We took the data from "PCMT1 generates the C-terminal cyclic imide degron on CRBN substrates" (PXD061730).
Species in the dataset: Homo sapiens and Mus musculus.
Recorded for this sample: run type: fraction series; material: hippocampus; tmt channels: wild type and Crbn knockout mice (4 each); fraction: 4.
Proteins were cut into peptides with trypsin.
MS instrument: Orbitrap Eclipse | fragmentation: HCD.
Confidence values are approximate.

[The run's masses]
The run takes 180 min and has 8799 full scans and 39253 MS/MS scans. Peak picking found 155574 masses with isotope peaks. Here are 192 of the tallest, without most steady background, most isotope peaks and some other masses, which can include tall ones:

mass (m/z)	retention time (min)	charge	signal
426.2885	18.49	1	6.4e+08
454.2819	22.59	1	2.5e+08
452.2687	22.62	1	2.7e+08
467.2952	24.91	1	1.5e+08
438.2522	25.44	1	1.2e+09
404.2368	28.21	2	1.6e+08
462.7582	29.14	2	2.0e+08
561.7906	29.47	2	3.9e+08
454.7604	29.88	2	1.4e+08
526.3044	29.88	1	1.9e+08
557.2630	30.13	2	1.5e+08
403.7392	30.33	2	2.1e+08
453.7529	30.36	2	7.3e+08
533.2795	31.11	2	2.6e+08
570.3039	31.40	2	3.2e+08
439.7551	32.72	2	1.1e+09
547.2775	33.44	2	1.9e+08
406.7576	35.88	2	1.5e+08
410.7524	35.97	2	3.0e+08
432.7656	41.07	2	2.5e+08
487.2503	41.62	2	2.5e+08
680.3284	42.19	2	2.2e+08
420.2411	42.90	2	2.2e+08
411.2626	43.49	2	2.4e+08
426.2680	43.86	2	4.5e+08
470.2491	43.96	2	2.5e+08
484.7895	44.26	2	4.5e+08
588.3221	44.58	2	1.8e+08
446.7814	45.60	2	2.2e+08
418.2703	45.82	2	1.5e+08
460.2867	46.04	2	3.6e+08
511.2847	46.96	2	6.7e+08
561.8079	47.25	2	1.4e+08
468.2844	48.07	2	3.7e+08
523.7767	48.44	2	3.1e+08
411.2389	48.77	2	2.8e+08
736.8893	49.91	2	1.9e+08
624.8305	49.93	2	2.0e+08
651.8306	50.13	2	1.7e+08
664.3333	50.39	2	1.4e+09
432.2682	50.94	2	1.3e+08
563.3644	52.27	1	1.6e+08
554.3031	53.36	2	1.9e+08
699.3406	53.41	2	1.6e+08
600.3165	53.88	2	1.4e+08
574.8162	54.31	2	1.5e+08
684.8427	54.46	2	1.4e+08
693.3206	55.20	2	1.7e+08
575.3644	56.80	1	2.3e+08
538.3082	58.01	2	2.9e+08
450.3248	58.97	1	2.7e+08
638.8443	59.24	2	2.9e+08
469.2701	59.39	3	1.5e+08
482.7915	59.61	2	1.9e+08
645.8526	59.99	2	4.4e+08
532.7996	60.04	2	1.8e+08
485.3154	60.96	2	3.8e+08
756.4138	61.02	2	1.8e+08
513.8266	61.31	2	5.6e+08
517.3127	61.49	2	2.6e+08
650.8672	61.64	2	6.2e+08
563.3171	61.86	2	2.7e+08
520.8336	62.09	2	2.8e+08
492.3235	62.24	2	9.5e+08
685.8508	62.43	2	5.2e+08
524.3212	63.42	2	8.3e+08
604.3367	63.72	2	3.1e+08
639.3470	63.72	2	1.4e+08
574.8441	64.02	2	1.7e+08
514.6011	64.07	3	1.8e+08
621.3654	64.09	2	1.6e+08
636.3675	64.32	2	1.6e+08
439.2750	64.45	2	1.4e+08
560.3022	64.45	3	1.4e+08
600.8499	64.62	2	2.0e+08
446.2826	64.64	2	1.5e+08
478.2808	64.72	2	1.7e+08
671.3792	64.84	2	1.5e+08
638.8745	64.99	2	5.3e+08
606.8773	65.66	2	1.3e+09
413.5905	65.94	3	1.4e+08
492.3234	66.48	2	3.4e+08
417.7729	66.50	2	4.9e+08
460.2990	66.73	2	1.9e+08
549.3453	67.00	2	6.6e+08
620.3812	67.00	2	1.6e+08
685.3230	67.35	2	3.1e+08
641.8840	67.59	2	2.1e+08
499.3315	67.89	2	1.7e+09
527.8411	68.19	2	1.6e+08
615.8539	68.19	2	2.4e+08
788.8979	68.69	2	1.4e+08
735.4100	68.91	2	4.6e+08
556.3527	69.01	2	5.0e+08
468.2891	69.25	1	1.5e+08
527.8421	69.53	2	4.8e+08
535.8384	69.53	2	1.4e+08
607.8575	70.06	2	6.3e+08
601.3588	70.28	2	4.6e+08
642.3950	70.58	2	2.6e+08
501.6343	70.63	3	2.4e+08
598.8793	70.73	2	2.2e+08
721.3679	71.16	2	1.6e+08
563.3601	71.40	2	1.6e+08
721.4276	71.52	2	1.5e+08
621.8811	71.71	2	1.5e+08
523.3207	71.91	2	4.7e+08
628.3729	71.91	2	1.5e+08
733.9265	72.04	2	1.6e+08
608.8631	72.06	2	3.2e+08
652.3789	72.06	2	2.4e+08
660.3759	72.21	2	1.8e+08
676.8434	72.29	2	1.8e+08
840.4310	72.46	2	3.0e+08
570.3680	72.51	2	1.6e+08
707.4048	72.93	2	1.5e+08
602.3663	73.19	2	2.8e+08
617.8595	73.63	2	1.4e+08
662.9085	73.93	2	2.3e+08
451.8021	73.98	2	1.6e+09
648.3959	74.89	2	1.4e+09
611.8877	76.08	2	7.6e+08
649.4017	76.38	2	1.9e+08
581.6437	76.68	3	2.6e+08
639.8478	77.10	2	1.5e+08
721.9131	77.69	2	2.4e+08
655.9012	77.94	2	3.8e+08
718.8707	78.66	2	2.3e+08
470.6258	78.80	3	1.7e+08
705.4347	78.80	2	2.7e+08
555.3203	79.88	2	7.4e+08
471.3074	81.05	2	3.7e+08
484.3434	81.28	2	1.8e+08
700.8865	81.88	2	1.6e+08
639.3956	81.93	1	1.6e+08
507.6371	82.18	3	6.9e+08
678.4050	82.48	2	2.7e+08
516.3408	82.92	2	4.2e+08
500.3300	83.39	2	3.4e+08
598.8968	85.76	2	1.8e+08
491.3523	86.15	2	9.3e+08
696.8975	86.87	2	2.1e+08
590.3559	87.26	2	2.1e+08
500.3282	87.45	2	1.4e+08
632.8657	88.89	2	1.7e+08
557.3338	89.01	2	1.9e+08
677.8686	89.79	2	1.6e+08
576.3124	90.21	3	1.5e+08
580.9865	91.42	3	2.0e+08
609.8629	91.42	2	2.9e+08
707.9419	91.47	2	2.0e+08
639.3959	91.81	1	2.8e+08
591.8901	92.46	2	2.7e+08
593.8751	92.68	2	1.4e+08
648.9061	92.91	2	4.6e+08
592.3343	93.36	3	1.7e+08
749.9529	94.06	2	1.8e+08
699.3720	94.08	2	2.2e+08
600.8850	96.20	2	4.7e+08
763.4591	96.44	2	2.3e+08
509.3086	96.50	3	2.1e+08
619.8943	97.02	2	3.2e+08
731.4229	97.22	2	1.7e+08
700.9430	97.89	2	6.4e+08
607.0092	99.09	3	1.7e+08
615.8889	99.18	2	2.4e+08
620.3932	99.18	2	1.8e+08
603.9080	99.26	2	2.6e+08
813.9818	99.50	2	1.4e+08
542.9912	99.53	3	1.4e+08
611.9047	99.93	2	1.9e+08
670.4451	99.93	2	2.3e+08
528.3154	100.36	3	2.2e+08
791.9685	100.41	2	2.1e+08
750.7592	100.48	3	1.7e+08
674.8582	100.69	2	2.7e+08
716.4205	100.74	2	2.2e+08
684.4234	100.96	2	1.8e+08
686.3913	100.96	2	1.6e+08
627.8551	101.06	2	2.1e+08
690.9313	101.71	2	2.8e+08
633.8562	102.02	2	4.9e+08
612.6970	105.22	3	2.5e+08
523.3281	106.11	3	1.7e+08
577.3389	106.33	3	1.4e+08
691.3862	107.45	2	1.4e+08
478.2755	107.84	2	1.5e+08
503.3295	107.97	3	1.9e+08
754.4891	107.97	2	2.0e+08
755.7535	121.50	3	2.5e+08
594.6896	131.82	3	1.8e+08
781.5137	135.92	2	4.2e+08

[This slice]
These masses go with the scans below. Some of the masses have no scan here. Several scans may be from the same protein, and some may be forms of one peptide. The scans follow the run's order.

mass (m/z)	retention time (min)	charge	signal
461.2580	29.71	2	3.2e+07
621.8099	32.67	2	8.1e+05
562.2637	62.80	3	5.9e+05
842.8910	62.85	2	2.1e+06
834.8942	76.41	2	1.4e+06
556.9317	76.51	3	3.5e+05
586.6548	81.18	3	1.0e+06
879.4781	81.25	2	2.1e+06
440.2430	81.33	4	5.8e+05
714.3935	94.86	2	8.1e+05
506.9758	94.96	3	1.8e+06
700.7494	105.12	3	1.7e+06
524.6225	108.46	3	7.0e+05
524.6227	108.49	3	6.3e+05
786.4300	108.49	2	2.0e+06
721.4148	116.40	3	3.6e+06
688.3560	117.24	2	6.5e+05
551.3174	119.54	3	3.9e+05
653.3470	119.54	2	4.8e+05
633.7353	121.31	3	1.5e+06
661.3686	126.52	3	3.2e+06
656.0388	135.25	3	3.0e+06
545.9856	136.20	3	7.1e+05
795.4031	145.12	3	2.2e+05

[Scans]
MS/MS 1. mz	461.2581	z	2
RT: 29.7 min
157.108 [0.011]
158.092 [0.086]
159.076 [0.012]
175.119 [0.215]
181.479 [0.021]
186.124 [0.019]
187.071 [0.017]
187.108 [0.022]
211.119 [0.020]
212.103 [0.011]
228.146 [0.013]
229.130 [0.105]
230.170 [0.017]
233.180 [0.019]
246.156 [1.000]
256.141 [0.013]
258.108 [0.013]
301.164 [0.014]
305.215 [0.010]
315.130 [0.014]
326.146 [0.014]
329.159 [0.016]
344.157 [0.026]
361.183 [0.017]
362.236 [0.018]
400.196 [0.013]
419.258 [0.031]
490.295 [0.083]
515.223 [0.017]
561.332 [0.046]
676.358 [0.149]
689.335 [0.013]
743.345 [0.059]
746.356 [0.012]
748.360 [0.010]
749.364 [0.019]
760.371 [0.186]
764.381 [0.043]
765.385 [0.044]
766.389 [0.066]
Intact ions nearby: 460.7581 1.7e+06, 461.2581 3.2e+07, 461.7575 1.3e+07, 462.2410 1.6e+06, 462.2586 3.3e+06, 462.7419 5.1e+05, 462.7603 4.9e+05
Best candidate: (tmtpro)-GGAADAR (prob. 99%)
Fragment annotation: 157.108 = y1-H2O; 158.092 = y1-NH3; 159.076 = internal AD-CO; 175.119 = y1; 187.071 = internal AD; 228.146 = y2-H2O; 229.130 = y2-NH3; 246.156 = y2; 258.108 = internal AAD; 305.215 = cleaved tag; 315.130 = internal GAAD; 344.157 = y3-NH3; 361.183 = y3; 362.236 = b1; 419.258 = b2; 490.295 = b3; 561.332 = b4; 676.358 = b5

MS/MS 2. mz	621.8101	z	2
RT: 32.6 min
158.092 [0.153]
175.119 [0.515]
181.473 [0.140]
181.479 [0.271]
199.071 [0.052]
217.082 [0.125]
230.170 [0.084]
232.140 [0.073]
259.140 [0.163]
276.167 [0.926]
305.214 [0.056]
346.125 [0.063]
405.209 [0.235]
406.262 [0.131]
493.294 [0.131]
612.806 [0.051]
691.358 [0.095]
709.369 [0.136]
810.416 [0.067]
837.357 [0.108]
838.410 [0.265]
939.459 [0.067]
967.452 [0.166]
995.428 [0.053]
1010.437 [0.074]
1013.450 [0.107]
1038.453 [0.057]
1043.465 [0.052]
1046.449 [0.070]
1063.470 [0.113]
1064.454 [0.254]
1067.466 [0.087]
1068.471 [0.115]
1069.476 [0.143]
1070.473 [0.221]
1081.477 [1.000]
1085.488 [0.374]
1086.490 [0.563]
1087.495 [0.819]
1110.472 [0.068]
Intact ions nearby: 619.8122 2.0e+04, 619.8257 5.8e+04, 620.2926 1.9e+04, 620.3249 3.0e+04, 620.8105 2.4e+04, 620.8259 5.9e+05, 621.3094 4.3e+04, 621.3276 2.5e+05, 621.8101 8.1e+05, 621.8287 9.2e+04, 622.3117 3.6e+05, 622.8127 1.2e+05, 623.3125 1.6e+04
Best candidate: (tmtpro)-TSQ(deam)SEETR (prob. 95%)
Fragment annotation: 158.092 = y1-NH3; 175.119 = y1; 259.140 = y2-NH3; 276.167 = y2; 305.214 = cleaved tag; 346.125 = internal Q(deam)SE; 405.209 = y3; 406.262 = b1; 493.294 = b2; 612.806 = precursor-H2O++; 691.358 = b4-H2O; 709.369 = b4; 810.416 = a5; 837.357 = y7; 838.410 = b5; 939.459 = a6; 967.452 = b6

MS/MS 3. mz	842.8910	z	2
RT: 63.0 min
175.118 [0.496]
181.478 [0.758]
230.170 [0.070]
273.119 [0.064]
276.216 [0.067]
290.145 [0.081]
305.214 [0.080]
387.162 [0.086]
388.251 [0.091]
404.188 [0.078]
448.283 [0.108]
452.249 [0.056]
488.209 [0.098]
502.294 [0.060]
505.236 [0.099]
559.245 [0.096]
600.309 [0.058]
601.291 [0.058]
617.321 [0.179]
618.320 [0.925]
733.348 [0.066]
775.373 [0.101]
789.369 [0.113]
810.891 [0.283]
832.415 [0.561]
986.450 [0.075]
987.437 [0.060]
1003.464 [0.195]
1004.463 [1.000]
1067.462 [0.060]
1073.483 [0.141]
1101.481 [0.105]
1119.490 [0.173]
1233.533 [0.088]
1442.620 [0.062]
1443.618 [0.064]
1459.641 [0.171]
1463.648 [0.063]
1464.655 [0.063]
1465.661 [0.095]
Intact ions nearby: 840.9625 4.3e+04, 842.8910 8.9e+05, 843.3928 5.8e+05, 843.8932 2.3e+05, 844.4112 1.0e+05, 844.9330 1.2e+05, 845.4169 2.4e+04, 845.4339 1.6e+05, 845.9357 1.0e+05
Best candidate: (tmtpro)-M(ox)NN(deam)GDVDLTNDR (prob. 99%)
Fragment annotation: 175.118 = y1; 273.119 = y2-NH3; 290.145 = y2; 305.214 = cleaved tag; 387.162 = y3-NH3; 404.188 = y3; 452.249 = b1; 488.209 = y4-NH3; 502.294 = b2-CH4SO; 505.236 = y4; 600.309 = y5-H2O; 601.291 = y5-NH3; 617.321 = b3-CH4SO; 618.320 = y5; 733.348 = y6; 789.369 = b5-CH4SO; 810.891 = precursor-CH4SO++; 832.415 = y7; 986.450 = y9-H2O; 987.437 = y9-NH3; 1003.464 = b7-CH4SO; 1004.463 = y9; 1067.462 = b7; 1101.481 = y10-H2O; 1119.490 = y10; 1233.533 = y11

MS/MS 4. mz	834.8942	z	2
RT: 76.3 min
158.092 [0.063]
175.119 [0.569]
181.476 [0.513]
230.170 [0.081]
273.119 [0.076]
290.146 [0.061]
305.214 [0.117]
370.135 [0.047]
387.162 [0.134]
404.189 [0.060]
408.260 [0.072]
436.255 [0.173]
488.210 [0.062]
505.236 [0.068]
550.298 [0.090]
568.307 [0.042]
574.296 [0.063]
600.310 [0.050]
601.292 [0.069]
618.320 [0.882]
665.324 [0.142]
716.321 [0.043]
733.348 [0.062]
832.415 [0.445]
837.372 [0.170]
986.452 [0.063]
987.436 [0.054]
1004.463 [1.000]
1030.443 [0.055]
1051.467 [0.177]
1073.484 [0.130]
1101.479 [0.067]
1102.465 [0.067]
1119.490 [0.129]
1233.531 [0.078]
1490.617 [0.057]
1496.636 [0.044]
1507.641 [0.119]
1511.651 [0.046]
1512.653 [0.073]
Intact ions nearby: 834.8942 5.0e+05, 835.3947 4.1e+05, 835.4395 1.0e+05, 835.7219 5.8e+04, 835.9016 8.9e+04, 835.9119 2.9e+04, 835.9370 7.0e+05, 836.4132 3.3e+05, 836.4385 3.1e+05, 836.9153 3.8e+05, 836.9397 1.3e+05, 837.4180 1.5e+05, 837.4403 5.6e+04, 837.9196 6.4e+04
Compared with scan 3, this peptide measures about 15.99 Da lighter. Recurring here: that scan's y3, y4, y5, y6, y7, y9, y10 and y11. Moved by the same mass: scan 3's b1 to 436.255, b7 to 1051.467.
Best candidate: (tmtpro)-MNN(deam)GDVDLTNDR (prob. 99%)
Fragment annotation: 158.092 = y1-NH3; 175.119 = y1; 273.119 = y2-NH3; 290.146 = y2; 305.214 = cleaved tag; 387.162 = y3-NH3; 404.189 = y3; 408.260 = a1; 436.255 = b1; 488.210 = y4-NH3; 505.236 = y4; 550.298 = b2; 600.310 = y5-H2O; 601.292 = y5-NH3; 618.320 = y5; 665.324 = b3; 716.321 = y6-NH3; 733.348 = y6; 832.415 = y7; 837.372 = b5; 986.452 = y9-H2O; 987.436 = y9-NH3; 1004.463 = y9; 1051.467 = b7; 1101.479 = y10-H2O; 1102.465 = y10-NH3; 1119.490 = y10; 1233.531 = y11

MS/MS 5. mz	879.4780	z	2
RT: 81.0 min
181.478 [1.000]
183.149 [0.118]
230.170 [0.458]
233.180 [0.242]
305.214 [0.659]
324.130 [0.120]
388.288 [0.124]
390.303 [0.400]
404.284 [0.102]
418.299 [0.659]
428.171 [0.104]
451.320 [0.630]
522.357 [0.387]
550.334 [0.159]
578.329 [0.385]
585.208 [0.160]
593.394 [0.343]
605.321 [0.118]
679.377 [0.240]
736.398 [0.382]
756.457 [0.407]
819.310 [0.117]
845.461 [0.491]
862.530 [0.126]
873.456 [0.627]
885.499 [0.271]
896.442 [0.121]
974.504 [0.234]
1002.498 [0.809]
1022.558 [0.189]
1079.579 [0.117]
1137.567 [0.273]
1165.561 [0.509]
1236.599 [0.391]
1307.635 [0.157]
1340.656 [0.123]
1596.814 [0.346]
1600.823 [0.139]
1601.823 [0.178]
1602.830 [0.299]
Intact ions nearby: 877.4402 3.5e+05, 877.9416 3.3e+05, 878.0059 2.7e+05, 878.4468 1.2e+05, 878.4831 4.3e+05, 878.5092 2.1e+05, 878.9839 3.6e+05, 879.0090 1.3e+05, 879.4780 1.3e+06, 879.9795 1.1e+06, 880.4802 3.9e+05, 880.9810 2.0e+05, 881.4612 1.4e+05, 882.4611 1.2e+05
Best candidate: (tmtpro)-LC(cam)TGHEYAAK(tmtpro) (prob. 99%)
Fragment annotation: 305.214 = cleaved tag; 324.130 = internal GHE; 390.303 = a1; 418.299 = b1; 451.320 = y1; 522.357 = y2; 550.334 = a2; 578.329 = b2; 593.394 = y3; 679.377 = b3; 736.398 = b4; 756.457 = y4; 845.461 = a5; 873.456 = b5; 885.499 = y5; 974.504 = a6; 1002.498 = b6; 1022.558 = y6; 1079.579 = y7; 1137.567 = a7; 1165.561 = b7; 1236.599 = b8; 1307.635 = b9; 1340.656 = y9

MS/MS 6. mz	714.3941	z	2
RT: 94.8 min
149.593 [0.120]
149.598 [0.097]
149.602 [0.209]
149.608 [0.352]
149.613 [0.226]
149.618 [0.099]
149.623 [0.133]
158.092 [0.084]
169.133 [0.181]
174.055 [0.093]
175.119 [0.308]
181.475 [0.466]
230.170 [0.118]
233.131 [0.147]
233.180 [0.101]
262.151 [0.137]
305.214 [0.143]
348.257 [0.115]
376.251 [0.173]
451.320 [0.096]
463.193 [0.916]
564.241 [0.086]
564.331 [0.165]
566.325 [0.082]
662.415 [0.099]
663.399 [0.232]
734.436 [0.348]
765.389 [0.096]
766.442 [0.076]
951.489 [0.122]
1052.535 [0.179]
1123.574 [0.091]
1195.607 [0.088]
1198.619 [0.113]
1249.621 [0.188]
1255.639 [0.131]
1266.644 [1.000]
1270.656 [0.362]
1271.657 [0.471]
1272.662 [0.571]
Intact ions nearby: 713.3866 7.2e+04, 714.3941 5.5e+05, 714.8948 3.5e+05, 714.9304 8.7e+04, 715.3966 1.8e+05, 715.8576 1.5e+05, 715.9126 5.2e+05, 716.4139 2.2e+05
Best candidate: (tmtpro)-ATSVALTW(diox)SR (prob. 90%)
Fragment annotation: 158.092 = y1-NH3; 175.119 = y1; 262.151 = y2; 305.214 = cleaved tag; 348.257 = a1; 376.251 = b1; 463.193 = y3-NH3; 564.241 = y4-NH3; 564.331 = b3; 663.399 = b4; 734.436 = b5; 765.389 = y6; 951.489 = y8; 1052.535 = y9

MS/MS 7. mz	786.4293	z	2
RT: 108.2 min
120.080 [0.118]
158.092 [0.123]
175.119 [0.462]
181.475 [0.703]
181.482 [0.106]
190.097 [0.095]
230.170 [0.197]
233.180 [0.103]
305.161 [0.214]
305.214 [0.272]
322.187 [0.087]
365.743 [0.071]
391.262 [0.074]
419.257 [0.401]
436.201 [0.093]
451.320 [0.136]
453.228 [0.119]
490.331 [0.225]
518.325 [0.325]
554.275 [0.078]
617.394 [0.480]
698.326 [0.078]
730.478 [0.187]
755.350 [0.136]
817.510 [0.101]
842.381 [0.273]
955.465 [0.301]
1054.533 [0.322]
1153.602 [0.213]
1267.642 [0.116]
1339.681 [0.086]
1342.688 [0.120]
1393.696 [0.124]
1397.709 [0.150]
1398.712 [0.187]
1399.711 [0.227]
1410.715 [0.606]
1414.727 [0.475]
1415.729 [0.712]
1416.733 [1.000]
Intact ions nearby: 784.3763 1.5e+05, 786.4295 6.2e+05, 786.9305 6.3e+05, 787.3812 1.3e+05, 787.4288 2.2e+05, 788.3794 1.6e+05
Best candidate: (tmtpro)-NVVLSGGSTMFR (prob. 99%)
Fragment annotation: 120.080 = immonium F; 158.092 = y1-NH3; 175.119 = y1; 305.161 = y2-NH3; 305.214 = cleaved tag; 322.187 = y2; 391.262 = a1; 419.257 = b1; 436.201 = y3-NH3; 453.228 = y3; 490.331 = a2; 518.325 = b2; 554.275 = y4; 617.394 = b3; 698.326 = y6; 730.478 = b4; 755.350 = y7; 817.510 = b5; 842.381 = y8; 955.465 = y9; 1054.533 = y10; 1153.602 = y11

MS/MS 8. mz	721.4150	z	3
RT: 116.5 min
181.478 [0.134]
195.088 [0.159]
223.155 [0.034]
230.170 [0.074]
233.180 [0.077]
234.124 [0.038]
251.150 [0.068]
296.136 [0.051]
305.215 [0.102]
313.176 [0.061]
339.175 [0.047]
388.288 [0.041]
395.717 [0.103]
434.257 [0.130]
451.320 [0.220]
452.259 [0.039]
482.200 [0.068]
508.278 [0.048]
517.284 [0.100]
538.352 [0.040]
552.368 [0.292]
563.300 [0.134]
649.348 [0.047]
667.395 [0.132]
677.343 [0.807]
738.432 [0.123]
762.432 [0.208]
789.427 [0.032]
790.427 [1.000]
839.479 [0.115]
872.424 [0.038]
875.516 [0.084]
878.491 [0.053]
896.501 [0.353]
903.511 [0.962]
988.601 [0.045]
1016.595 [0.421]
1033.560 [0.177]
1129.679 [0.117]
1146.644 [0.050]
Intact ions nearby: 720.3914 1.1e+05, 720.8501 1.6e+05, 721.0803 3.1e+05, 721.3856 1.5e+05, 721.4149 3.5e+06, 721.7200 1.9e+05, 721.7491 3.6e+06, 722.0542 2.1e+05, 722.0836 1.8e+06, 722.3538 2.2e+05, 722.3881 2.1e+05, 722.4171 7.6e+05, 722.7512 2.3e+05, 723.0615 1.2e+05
Best candidate: (tmtpro)-EENLLIIHGTADTK(tmtpro) (prob. 70%); or (tmtpro)-EENILIIHGTADTK(tmtpro) (prob. 30%)
The sequence fits with Ile and with Leu.
Fragment annotation, assuming the first: 195.088 = internal HG; 223.155 = internal IH-CO; 251.150 = internal IH; 296.136 = internal HGT; 305.215 = cleaved tag; 434.257 = b1; 451.320 = y1; 508.278 = y7-H2O++; 517.284 = y7++; 552.368 = y2; 563.300 = b2; 649.348 = a3; 667.395 = y3; 677.343 = b3; 738.432 = y4; 762.432 = a4; 790.427 = b4; 839.479 = y5; 875.516 = a5; 878.491 = y6-H2O; 896.501 = y6; 903.511 = b5; 988.601 = a6; 1016.595 = b6; 1033.560 = y7; 1129.679 = b7; 1146.644 = y8

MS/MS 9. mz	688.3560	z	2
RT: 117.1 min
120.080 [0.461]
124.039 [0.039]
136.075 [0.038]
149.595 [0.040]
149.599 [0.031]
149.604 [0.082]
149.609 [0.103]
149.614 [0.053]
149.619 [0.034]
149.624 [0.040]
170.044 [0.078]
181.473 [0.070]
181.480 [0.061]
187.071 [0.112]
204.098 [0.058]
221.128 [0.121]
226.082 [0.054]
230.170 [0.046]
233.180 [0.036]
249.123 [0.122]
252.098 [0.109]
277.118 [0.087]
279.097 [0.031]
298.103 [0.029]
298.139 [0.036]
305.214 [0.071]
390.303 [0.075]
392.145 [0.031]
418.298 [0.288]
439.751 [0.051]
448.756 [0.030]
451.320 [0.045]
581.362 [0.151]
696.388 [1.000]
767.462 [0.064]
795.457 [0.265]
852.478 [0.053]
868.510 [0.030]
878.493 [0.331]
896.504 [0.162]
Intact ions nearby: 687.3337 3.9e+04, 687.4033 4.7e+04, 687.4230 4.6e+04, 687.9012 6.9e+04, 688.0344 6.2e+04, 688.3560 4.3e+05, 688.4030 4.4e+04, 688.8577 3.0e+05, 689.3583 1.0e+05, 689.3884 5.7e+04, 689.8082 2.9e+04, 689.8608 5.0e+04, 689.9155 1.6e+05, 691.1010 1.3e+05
Best candidate: (tmtpro)-LYDVTFENA (prob. 99%)
Fragment annotation: 120.080 = immonium F; 136.075 = immonium Y; 187.071 = y2-NH3; 204.098 = y2; 221.128 = internal TF-CO; 249.123 = internal TF; 277.118 = internal FE; 279.097 = internal YD; 305.214 = cleaved tag; 390.303 = a1; 418.298 = b1; 581.362 = b2; 696.388 = b3; 767.462 = a4; 795.457 = b4; 868.510 = a5; 878.493 = b5-H2O; 896.504 = b5

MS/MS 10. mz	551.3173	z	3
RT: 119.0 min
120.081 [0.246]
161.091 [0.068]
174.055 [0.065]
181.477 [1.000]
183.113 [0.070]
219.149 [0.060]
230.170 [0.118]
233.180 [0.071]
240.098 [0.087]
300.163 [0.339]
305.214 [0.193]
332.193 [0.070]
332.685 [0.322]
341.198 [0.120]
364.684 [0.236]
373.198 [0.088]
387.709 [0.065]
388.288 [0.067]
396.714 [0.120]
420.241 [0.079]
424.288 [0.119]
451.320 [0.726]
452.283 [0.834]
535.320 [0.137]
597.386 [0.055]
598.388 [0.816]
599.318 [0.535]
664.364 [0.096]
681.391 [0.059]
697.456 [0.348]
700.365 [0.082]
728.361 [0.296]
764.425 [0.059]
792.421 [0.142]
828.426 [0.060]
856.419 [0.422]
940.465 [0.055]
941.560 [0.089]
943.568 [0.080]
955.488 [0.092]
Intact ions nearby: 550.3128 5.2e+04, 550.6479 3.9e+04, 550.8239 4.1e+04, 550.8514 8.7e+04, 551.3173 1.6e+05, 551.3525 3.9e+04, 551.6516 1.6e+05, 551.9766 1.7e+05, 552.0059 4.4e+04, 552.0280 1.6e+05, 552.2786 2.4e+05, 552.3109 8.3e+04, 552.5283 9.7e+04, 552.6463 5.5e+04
Best candidate: (tmtpro)-FM(ox)EQVVFK(tmtpro) (prob. 99%)
Fragment annotation: 120.081 = immonium F; 305.214 = cleaved tag; 424.288 = a1; 451.320 = y1; 452.283 = b1; 535.320 = b2-CH4SO; 598.388 = y2; 599.318 = b2; 664.364 = b3-CH4SO; 697.456 = y3; 700.365 = a3; 728.361 = b3; 792.421 = b4-CH4SO; 828.426 = a4; 856.419 = b4; 955.488 = b5

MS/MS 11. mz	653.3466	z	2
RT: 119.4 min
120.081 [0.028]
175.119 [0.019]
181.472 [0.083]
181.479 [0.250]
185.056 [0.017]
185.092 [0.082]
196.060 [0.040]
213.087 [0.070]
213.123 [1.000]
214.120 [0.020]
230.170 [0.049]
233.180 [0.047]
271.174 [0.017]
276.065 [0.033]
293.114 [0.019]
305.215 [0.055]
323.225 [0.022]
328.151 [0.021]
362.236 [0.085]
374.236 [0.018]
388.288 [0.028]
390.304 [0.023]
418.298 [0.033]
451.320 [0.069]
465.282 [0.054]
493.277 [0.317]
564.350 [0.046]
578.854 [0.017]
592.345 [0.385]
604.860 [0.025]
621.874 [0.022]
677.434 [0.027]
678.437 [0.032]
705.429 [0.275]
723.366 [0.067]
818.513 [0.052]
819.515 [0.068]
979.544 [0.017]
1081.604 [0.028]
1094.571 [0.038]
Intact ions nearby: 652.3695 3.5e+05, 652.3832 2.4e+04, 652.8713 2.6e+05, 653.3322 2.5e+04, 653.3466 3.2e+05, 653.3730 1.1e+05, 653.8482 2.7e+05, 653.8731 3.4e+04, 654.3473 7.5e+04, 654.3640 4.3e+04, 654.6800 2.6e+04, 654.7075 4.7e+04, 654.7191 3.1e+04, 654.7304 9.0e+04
Best candidate: (tmtpro)-GMVLLC(cam)DPP (prob. 99%)
Fragment annotation: 185.092 = internal DP-CO; 213.087 = internal DP; 213.123 = y2; 276.065 = internal C(cam)D; 305.215 = cleaved tag; 328.151 = y3; 362.236 = b1; 465.282 = a2; 493.277 = b2; 564.350 = a3; 592.345 = b3; 677.434 = a4; 705.429 = b4; 818.513 = b5

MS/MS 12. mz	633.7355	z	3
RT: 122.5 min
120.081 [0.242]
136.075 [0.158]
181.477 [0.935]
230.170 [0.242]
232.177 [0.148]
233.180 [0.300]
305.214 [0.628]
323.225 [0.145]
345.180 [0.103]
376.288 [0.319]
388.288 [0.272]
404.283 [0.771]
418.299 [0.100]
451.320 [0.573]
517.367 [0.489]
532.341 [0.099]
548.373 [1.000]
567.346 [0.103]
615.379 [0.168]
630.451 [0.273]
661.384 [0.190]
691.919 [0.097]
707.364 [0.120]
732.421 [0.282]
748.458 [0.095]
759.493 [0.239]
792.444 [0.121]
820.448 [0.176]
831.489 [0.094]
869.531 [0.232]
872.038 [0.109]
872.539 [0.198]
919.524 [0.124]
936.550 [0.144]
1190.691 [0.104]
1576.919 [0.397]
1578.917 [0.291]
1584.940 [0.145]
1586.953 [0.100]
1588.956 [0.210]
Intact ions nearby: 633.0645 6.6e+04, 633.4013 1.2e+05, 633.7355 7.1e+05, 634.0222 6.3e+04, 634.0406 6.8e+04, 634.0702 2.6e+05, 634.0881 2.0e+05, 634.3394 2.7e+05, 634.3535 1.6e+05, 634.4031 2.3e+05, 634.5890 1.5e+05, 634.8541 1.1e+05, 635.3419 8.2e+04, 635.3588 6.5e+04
Best candidate: (tmtpro)-VIIEC(cam)K(tmtpro)PK(tmtpro) (prob. 99%)
Fragment annotation: 305.214 = cleaved tag; 376.288 = a1; 404.283 = b1; 451.320 = y1; 517.367 = b2; 548.373 = y2; 630.451 = b3; 691.919 = y6++; 748.458 = y7++; 759.493 = b4; 919.524 = b5

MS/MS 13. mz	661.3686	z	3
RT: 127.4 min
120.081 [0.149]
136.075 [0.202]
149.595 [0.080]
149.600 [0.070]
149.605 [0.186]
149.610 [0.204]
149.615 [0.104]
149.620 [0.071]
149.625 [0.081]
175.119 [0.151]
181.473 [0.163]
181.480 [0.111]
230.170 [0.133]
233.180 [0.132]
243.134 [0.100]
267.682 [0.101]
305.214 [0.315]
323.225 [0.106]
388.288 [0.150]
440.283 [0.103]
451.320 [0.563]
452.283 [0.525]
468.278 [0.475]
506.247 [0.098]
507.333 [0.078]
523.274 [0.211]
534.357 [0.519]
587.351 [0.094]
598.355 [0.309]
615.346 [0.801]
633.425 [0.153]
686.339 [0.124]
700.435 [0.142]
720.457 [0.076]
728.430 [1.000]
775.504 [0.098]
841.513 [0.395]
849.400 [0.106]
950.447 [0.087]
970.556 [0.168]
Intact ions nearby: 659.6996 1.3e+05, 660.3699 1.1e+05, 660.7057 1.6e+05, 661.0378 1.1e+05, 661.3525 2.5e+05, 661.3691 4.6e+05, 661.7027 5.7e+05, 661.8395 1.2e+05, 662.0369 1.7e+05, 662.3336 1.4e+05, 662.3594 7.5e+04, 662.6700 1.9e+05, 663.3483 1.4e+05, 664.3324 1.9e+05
Best candidate: (tmtpro)-YFLLENNSVM(ox)K(tmtpro) (prob. 99%)
Fragment annotation: 120.081 = immonium F; 136.075 = immonium Y; 243.134 = internal LE; 305.214 = cleaved tag; 440.283 = a1; 451.320 = y1; 468.278 = b1; 534.357 = y2-CH4SO; 587.351 = a2; 598.355 = y2; 615.346 = b2; 633.425 = y3-CH4SO; 700.435 = a3; 720.457 = y4-CH4SO; 728.430 = b3; 841.513 = b4; 970.556 = b5
Probable second peptide in the scan: (tmtpro)-FPLIEQTYYPNHR/3 at m/z 661.35, with 175.119 = y1; 523.274 = y4; 686.339 = y5; 775.504 = b4; 849.400 = y6; 950.447 = y7

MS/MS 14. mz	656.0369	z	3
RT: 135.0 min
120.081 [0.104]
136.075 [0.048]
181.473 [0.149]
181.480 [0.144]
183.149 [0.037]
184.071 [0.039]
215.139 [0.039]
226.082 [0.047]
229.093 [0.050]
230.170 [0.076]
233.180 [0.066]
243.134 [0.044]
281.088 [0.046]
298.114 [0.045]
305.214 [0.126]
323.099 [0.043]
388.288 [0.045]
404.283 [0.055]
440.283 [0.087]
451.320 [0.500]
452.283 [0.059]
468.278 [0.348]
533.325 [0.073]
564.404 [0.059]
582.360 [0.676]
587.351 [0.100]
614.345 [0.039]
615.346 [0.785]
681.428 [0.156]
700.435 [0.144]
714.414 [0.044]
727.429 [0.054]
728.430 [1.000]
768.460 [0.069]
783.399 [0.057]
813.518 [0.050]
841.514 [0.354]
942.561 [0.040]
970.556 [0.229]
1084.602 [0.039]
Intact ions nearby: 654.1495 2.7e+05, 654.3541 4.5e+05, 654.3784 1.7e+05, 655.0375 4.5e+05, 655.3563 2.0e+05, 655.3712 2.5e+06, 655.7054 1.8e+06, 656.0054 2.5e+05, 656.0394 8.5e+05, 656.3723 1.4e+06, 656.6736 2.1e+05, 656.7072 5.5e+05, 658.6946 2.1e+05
Relative to scan 13, the neutral mass is about 16.00 Da lighter. Shared peaks include that scan's b1, b2, b3, b4, b5 and y1. Shifted by that mass: that scan's y2 to 582.360.
Best candidate: (tmtpro)-YFLLENNSVMK(tmtpro) (prob. 99%)
Fragment annotation: 120.081 = immonium F; 136.075 = immonium Y; 215.139 = internal LE-CO; 229.093 = internal NN; 243.134 = internal LE; 305.214 = cleaved tag; 440.283 = a1; 451.320 = y1; 468.278 = b1; 582.360 = y2; 587.351 = a2; 615.346 = b2; 681.428 = y3; 700.435 = a3; 728.430 = b3; 768.460 = y4; 813.518 = a4; 841.514 = b4; 942.561 = a5; 970.556 = b5; 1084.602 = b6

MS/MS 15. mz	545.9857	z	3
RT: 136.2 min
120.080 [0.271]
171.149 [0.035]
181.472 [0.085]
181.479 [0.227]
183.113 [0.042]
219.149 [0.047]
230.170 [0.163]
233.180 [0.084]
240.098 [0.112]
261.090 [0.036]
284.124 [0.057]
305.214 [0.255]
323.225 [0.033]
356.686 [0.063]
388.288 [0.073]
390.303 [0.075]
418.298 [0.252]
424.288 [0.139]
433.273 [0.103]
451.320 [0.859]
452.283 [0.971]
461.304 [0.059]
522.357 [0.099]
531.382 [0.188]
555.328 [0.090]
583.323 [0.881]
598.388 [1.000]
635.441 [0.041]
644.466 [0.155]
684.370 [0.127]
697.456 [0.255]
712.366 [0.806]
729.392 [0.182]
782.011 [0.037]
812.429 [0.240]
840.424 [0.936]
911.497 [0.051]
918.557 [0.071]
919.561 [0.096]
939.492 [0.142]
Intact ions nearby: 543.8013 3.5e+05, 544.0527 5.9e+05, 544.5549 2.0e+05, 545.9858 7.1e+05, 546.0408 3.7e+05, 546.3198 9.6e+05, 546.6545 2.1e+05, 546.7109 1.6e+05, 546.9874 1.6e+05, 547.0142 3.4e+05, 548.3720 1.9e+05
Relative to scan 10, this peptide measures about 15.99 Da lighter. Shared peaks include that scan's b1, y1, y2 and y3. Moved by the same mass: scan 10's b2 to 583.323, b3 to 712.366, b4 to 840.424, b5 to 939.492.
Best candidate: (tmtpro)-FMEQVVFK(tmtpro) (prob. 99%)
Fragment annotation: 120.080 = immonium F; 261.090 = internal ME; 305.214 = cleaved tag; 424.288 = a1; 451.320 = y1; 452.283 = b1; 555.328 = a2; 583.323 = b2; 598.388 = y2; 684.370 = a3; 697.456 = y3; 712.366 = b3; 812.429 = a4; 840.424 = b4; 911.497 = a5; 939.492 = b5

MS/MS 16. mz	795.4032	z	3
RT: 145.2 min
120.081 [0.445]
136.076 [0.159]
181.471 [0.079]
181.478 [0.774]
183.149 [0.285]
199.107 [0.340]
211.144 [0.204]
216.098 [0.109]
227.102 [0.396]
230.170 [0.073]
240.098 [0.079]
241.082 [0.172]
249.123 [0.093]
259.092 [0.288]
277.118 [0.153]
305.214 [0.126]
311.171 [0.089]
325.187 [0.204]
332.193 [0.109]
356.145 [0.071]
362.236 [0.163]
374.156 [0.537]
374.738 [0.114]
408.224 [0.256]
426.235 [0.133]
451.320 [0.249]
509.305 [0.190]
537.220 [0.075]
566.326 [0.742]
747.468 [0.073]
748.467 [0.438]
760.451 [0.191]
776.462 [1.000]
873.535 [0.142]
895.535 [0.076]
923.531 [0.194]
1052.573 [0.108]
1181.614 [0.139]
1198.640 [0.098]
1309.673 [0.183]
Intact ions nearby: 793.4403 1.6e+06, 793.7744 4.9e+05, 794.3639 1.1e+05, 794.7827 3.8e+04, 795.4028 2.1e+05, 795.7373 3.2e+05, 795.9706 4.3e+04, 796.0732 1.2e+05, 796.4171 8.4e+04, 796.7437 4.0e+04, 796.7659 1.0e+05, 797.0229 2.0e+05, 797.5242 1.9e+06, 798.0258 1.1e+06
Best candidate: (tmtpro)-GFGPIFEEQPINTIYPEE (prob. 99%)
Fragment annotation: 120.081 = immonium F; 136.076 = immonium Y; 183.149 = internal PI-CO; 199.107 = internal PE-CO; 211.144 = internal PI; 216.098 = internal NT; 227.102 = internal PE; 249.123 = internal FE-CO; 259.092 = y2-H2O; 277.118 = internal FE; 305.214 = cleaved tag; 325.187 = internal PIN; 356.145 = y3-H2O; 362.236 = b1; 374.156 = y3; 426.235 = internal PINT; 509.305 = b2; 537.220 = y4; 566.326 = b3; 748.467 = a5; 776.462 = b5; 895.535 = a6; 923.531 = b6; 1052.573 = b7; 1181.614 = b8; 1309.673 = b9

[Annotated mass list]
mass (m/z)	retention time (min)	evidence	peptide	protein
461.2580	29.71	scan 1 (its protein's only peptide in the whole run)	(tmtpro)-GGAADAR	Slc44a1 (rests on one peptide)
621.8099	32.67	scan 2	(tmtpro)-TSQ(deam)SEETR	Camk2b (or a close relative)
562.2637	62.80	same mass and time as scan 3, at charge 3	(tmtpro)-M(ox)NN(deam)GDVDLTNDR	Cntn1
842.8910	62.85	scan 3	(tmtpro)-M(ox)NN(deam)GDVDLTNDR	Cntn1
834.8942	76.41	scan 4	(tmtpro)-MNN(deam)GDVDLTNDR	Cntn1
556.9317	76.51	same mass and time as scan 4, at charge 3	(tmtpro)-MNN(deam)GDVDLTNDR	Cntn1
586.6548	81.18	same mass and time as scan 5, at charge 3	(tmtpro)-LC(cam)TGHEYAAK(tmtpro)	Camk2b
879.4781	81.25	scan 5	(tmtpro)-LC(cam)TGHEYAAK(tmtpro)	Camk2b
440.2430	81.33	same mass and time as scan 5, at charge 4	(tmtpro)-LC(cam)TGHEYAAK(tmtpro)	Camk2b
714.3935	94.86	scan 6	(tmtpro)-ATSVALTW(diox)SR	Cntn1
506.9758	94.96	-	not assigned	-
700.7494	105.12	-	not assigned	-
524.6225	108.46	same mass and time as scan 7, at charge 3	(tmtpro)-NVVLSGGSTMFR	Actr3b
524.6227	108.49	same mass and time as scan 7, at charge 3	(tmtpro)-NVVLSGGSTMFR	Actr3b
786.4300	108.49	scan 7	(tmtpro)-NVVLSGGSTMFR	Actr3b
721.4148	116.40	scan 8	(tmtpro)-EENLLIIHGTADTK(tmtpro) (I or L uncertain)	Dpp10
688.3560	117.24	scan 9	(tmtpro)-LYDVTFENA	Cntn1
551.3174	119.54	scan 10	(tmtpro)-FM(ox)EQVVFK(tmtpro)	Actr3b
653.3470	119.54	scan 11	(tmtpro)-GMVLLC(cam)DPP	Cntn1
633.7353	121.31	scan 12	(tmtpro)-VIIEC(cam)K(tmtpro)PK(tmtpro)	Cntn1
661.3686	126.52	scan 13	(tmtpro)-YFLLENNSVM(ox)K(tmtpro)	Dpp10
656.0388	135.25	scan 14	(tmtpro)-YFLLENNSVMK(tmtpro)	Dpp10
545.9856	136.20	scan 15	(tmtpro)-FMEQVVFK(tmtpro)	Actr3b
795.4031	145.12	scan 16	(tmtpro)-GFGPIFEEQPINTIYPEE	Cntn1

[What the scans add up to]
- Scans 2 and 5: 2 peptides of Calcium/calmodulin-dependent protein kinase type II subunit beta (Camk2b, P28652). These scans cover residues 34-43 and 510-517 of its 542 residues. 1 of the peptides could also come from a close relative.
- Scans 3, 4, 6, 9, 11, 12 and 16: 6 peptides of Contactin-1 (Cntn1, P12960). These scans cover residues 38-55, 79-90, 153-161, 378-386, 432-439 and 619-628 of its 1020 residues.
- Scans 7, 10 and 15: 2 peptides of Actin-related protein 3B (Actr3b, Q641P0). These scans cover residues 92-99 and 318-329 of its 418 residues.
- Scans 8, 13 and 14: 2 peptides of Inactive dipeptidyl peptidase 10 (Dpp10, Q6NXK7). These scans cover residues 513-523 and 717-730 of its 797 residues.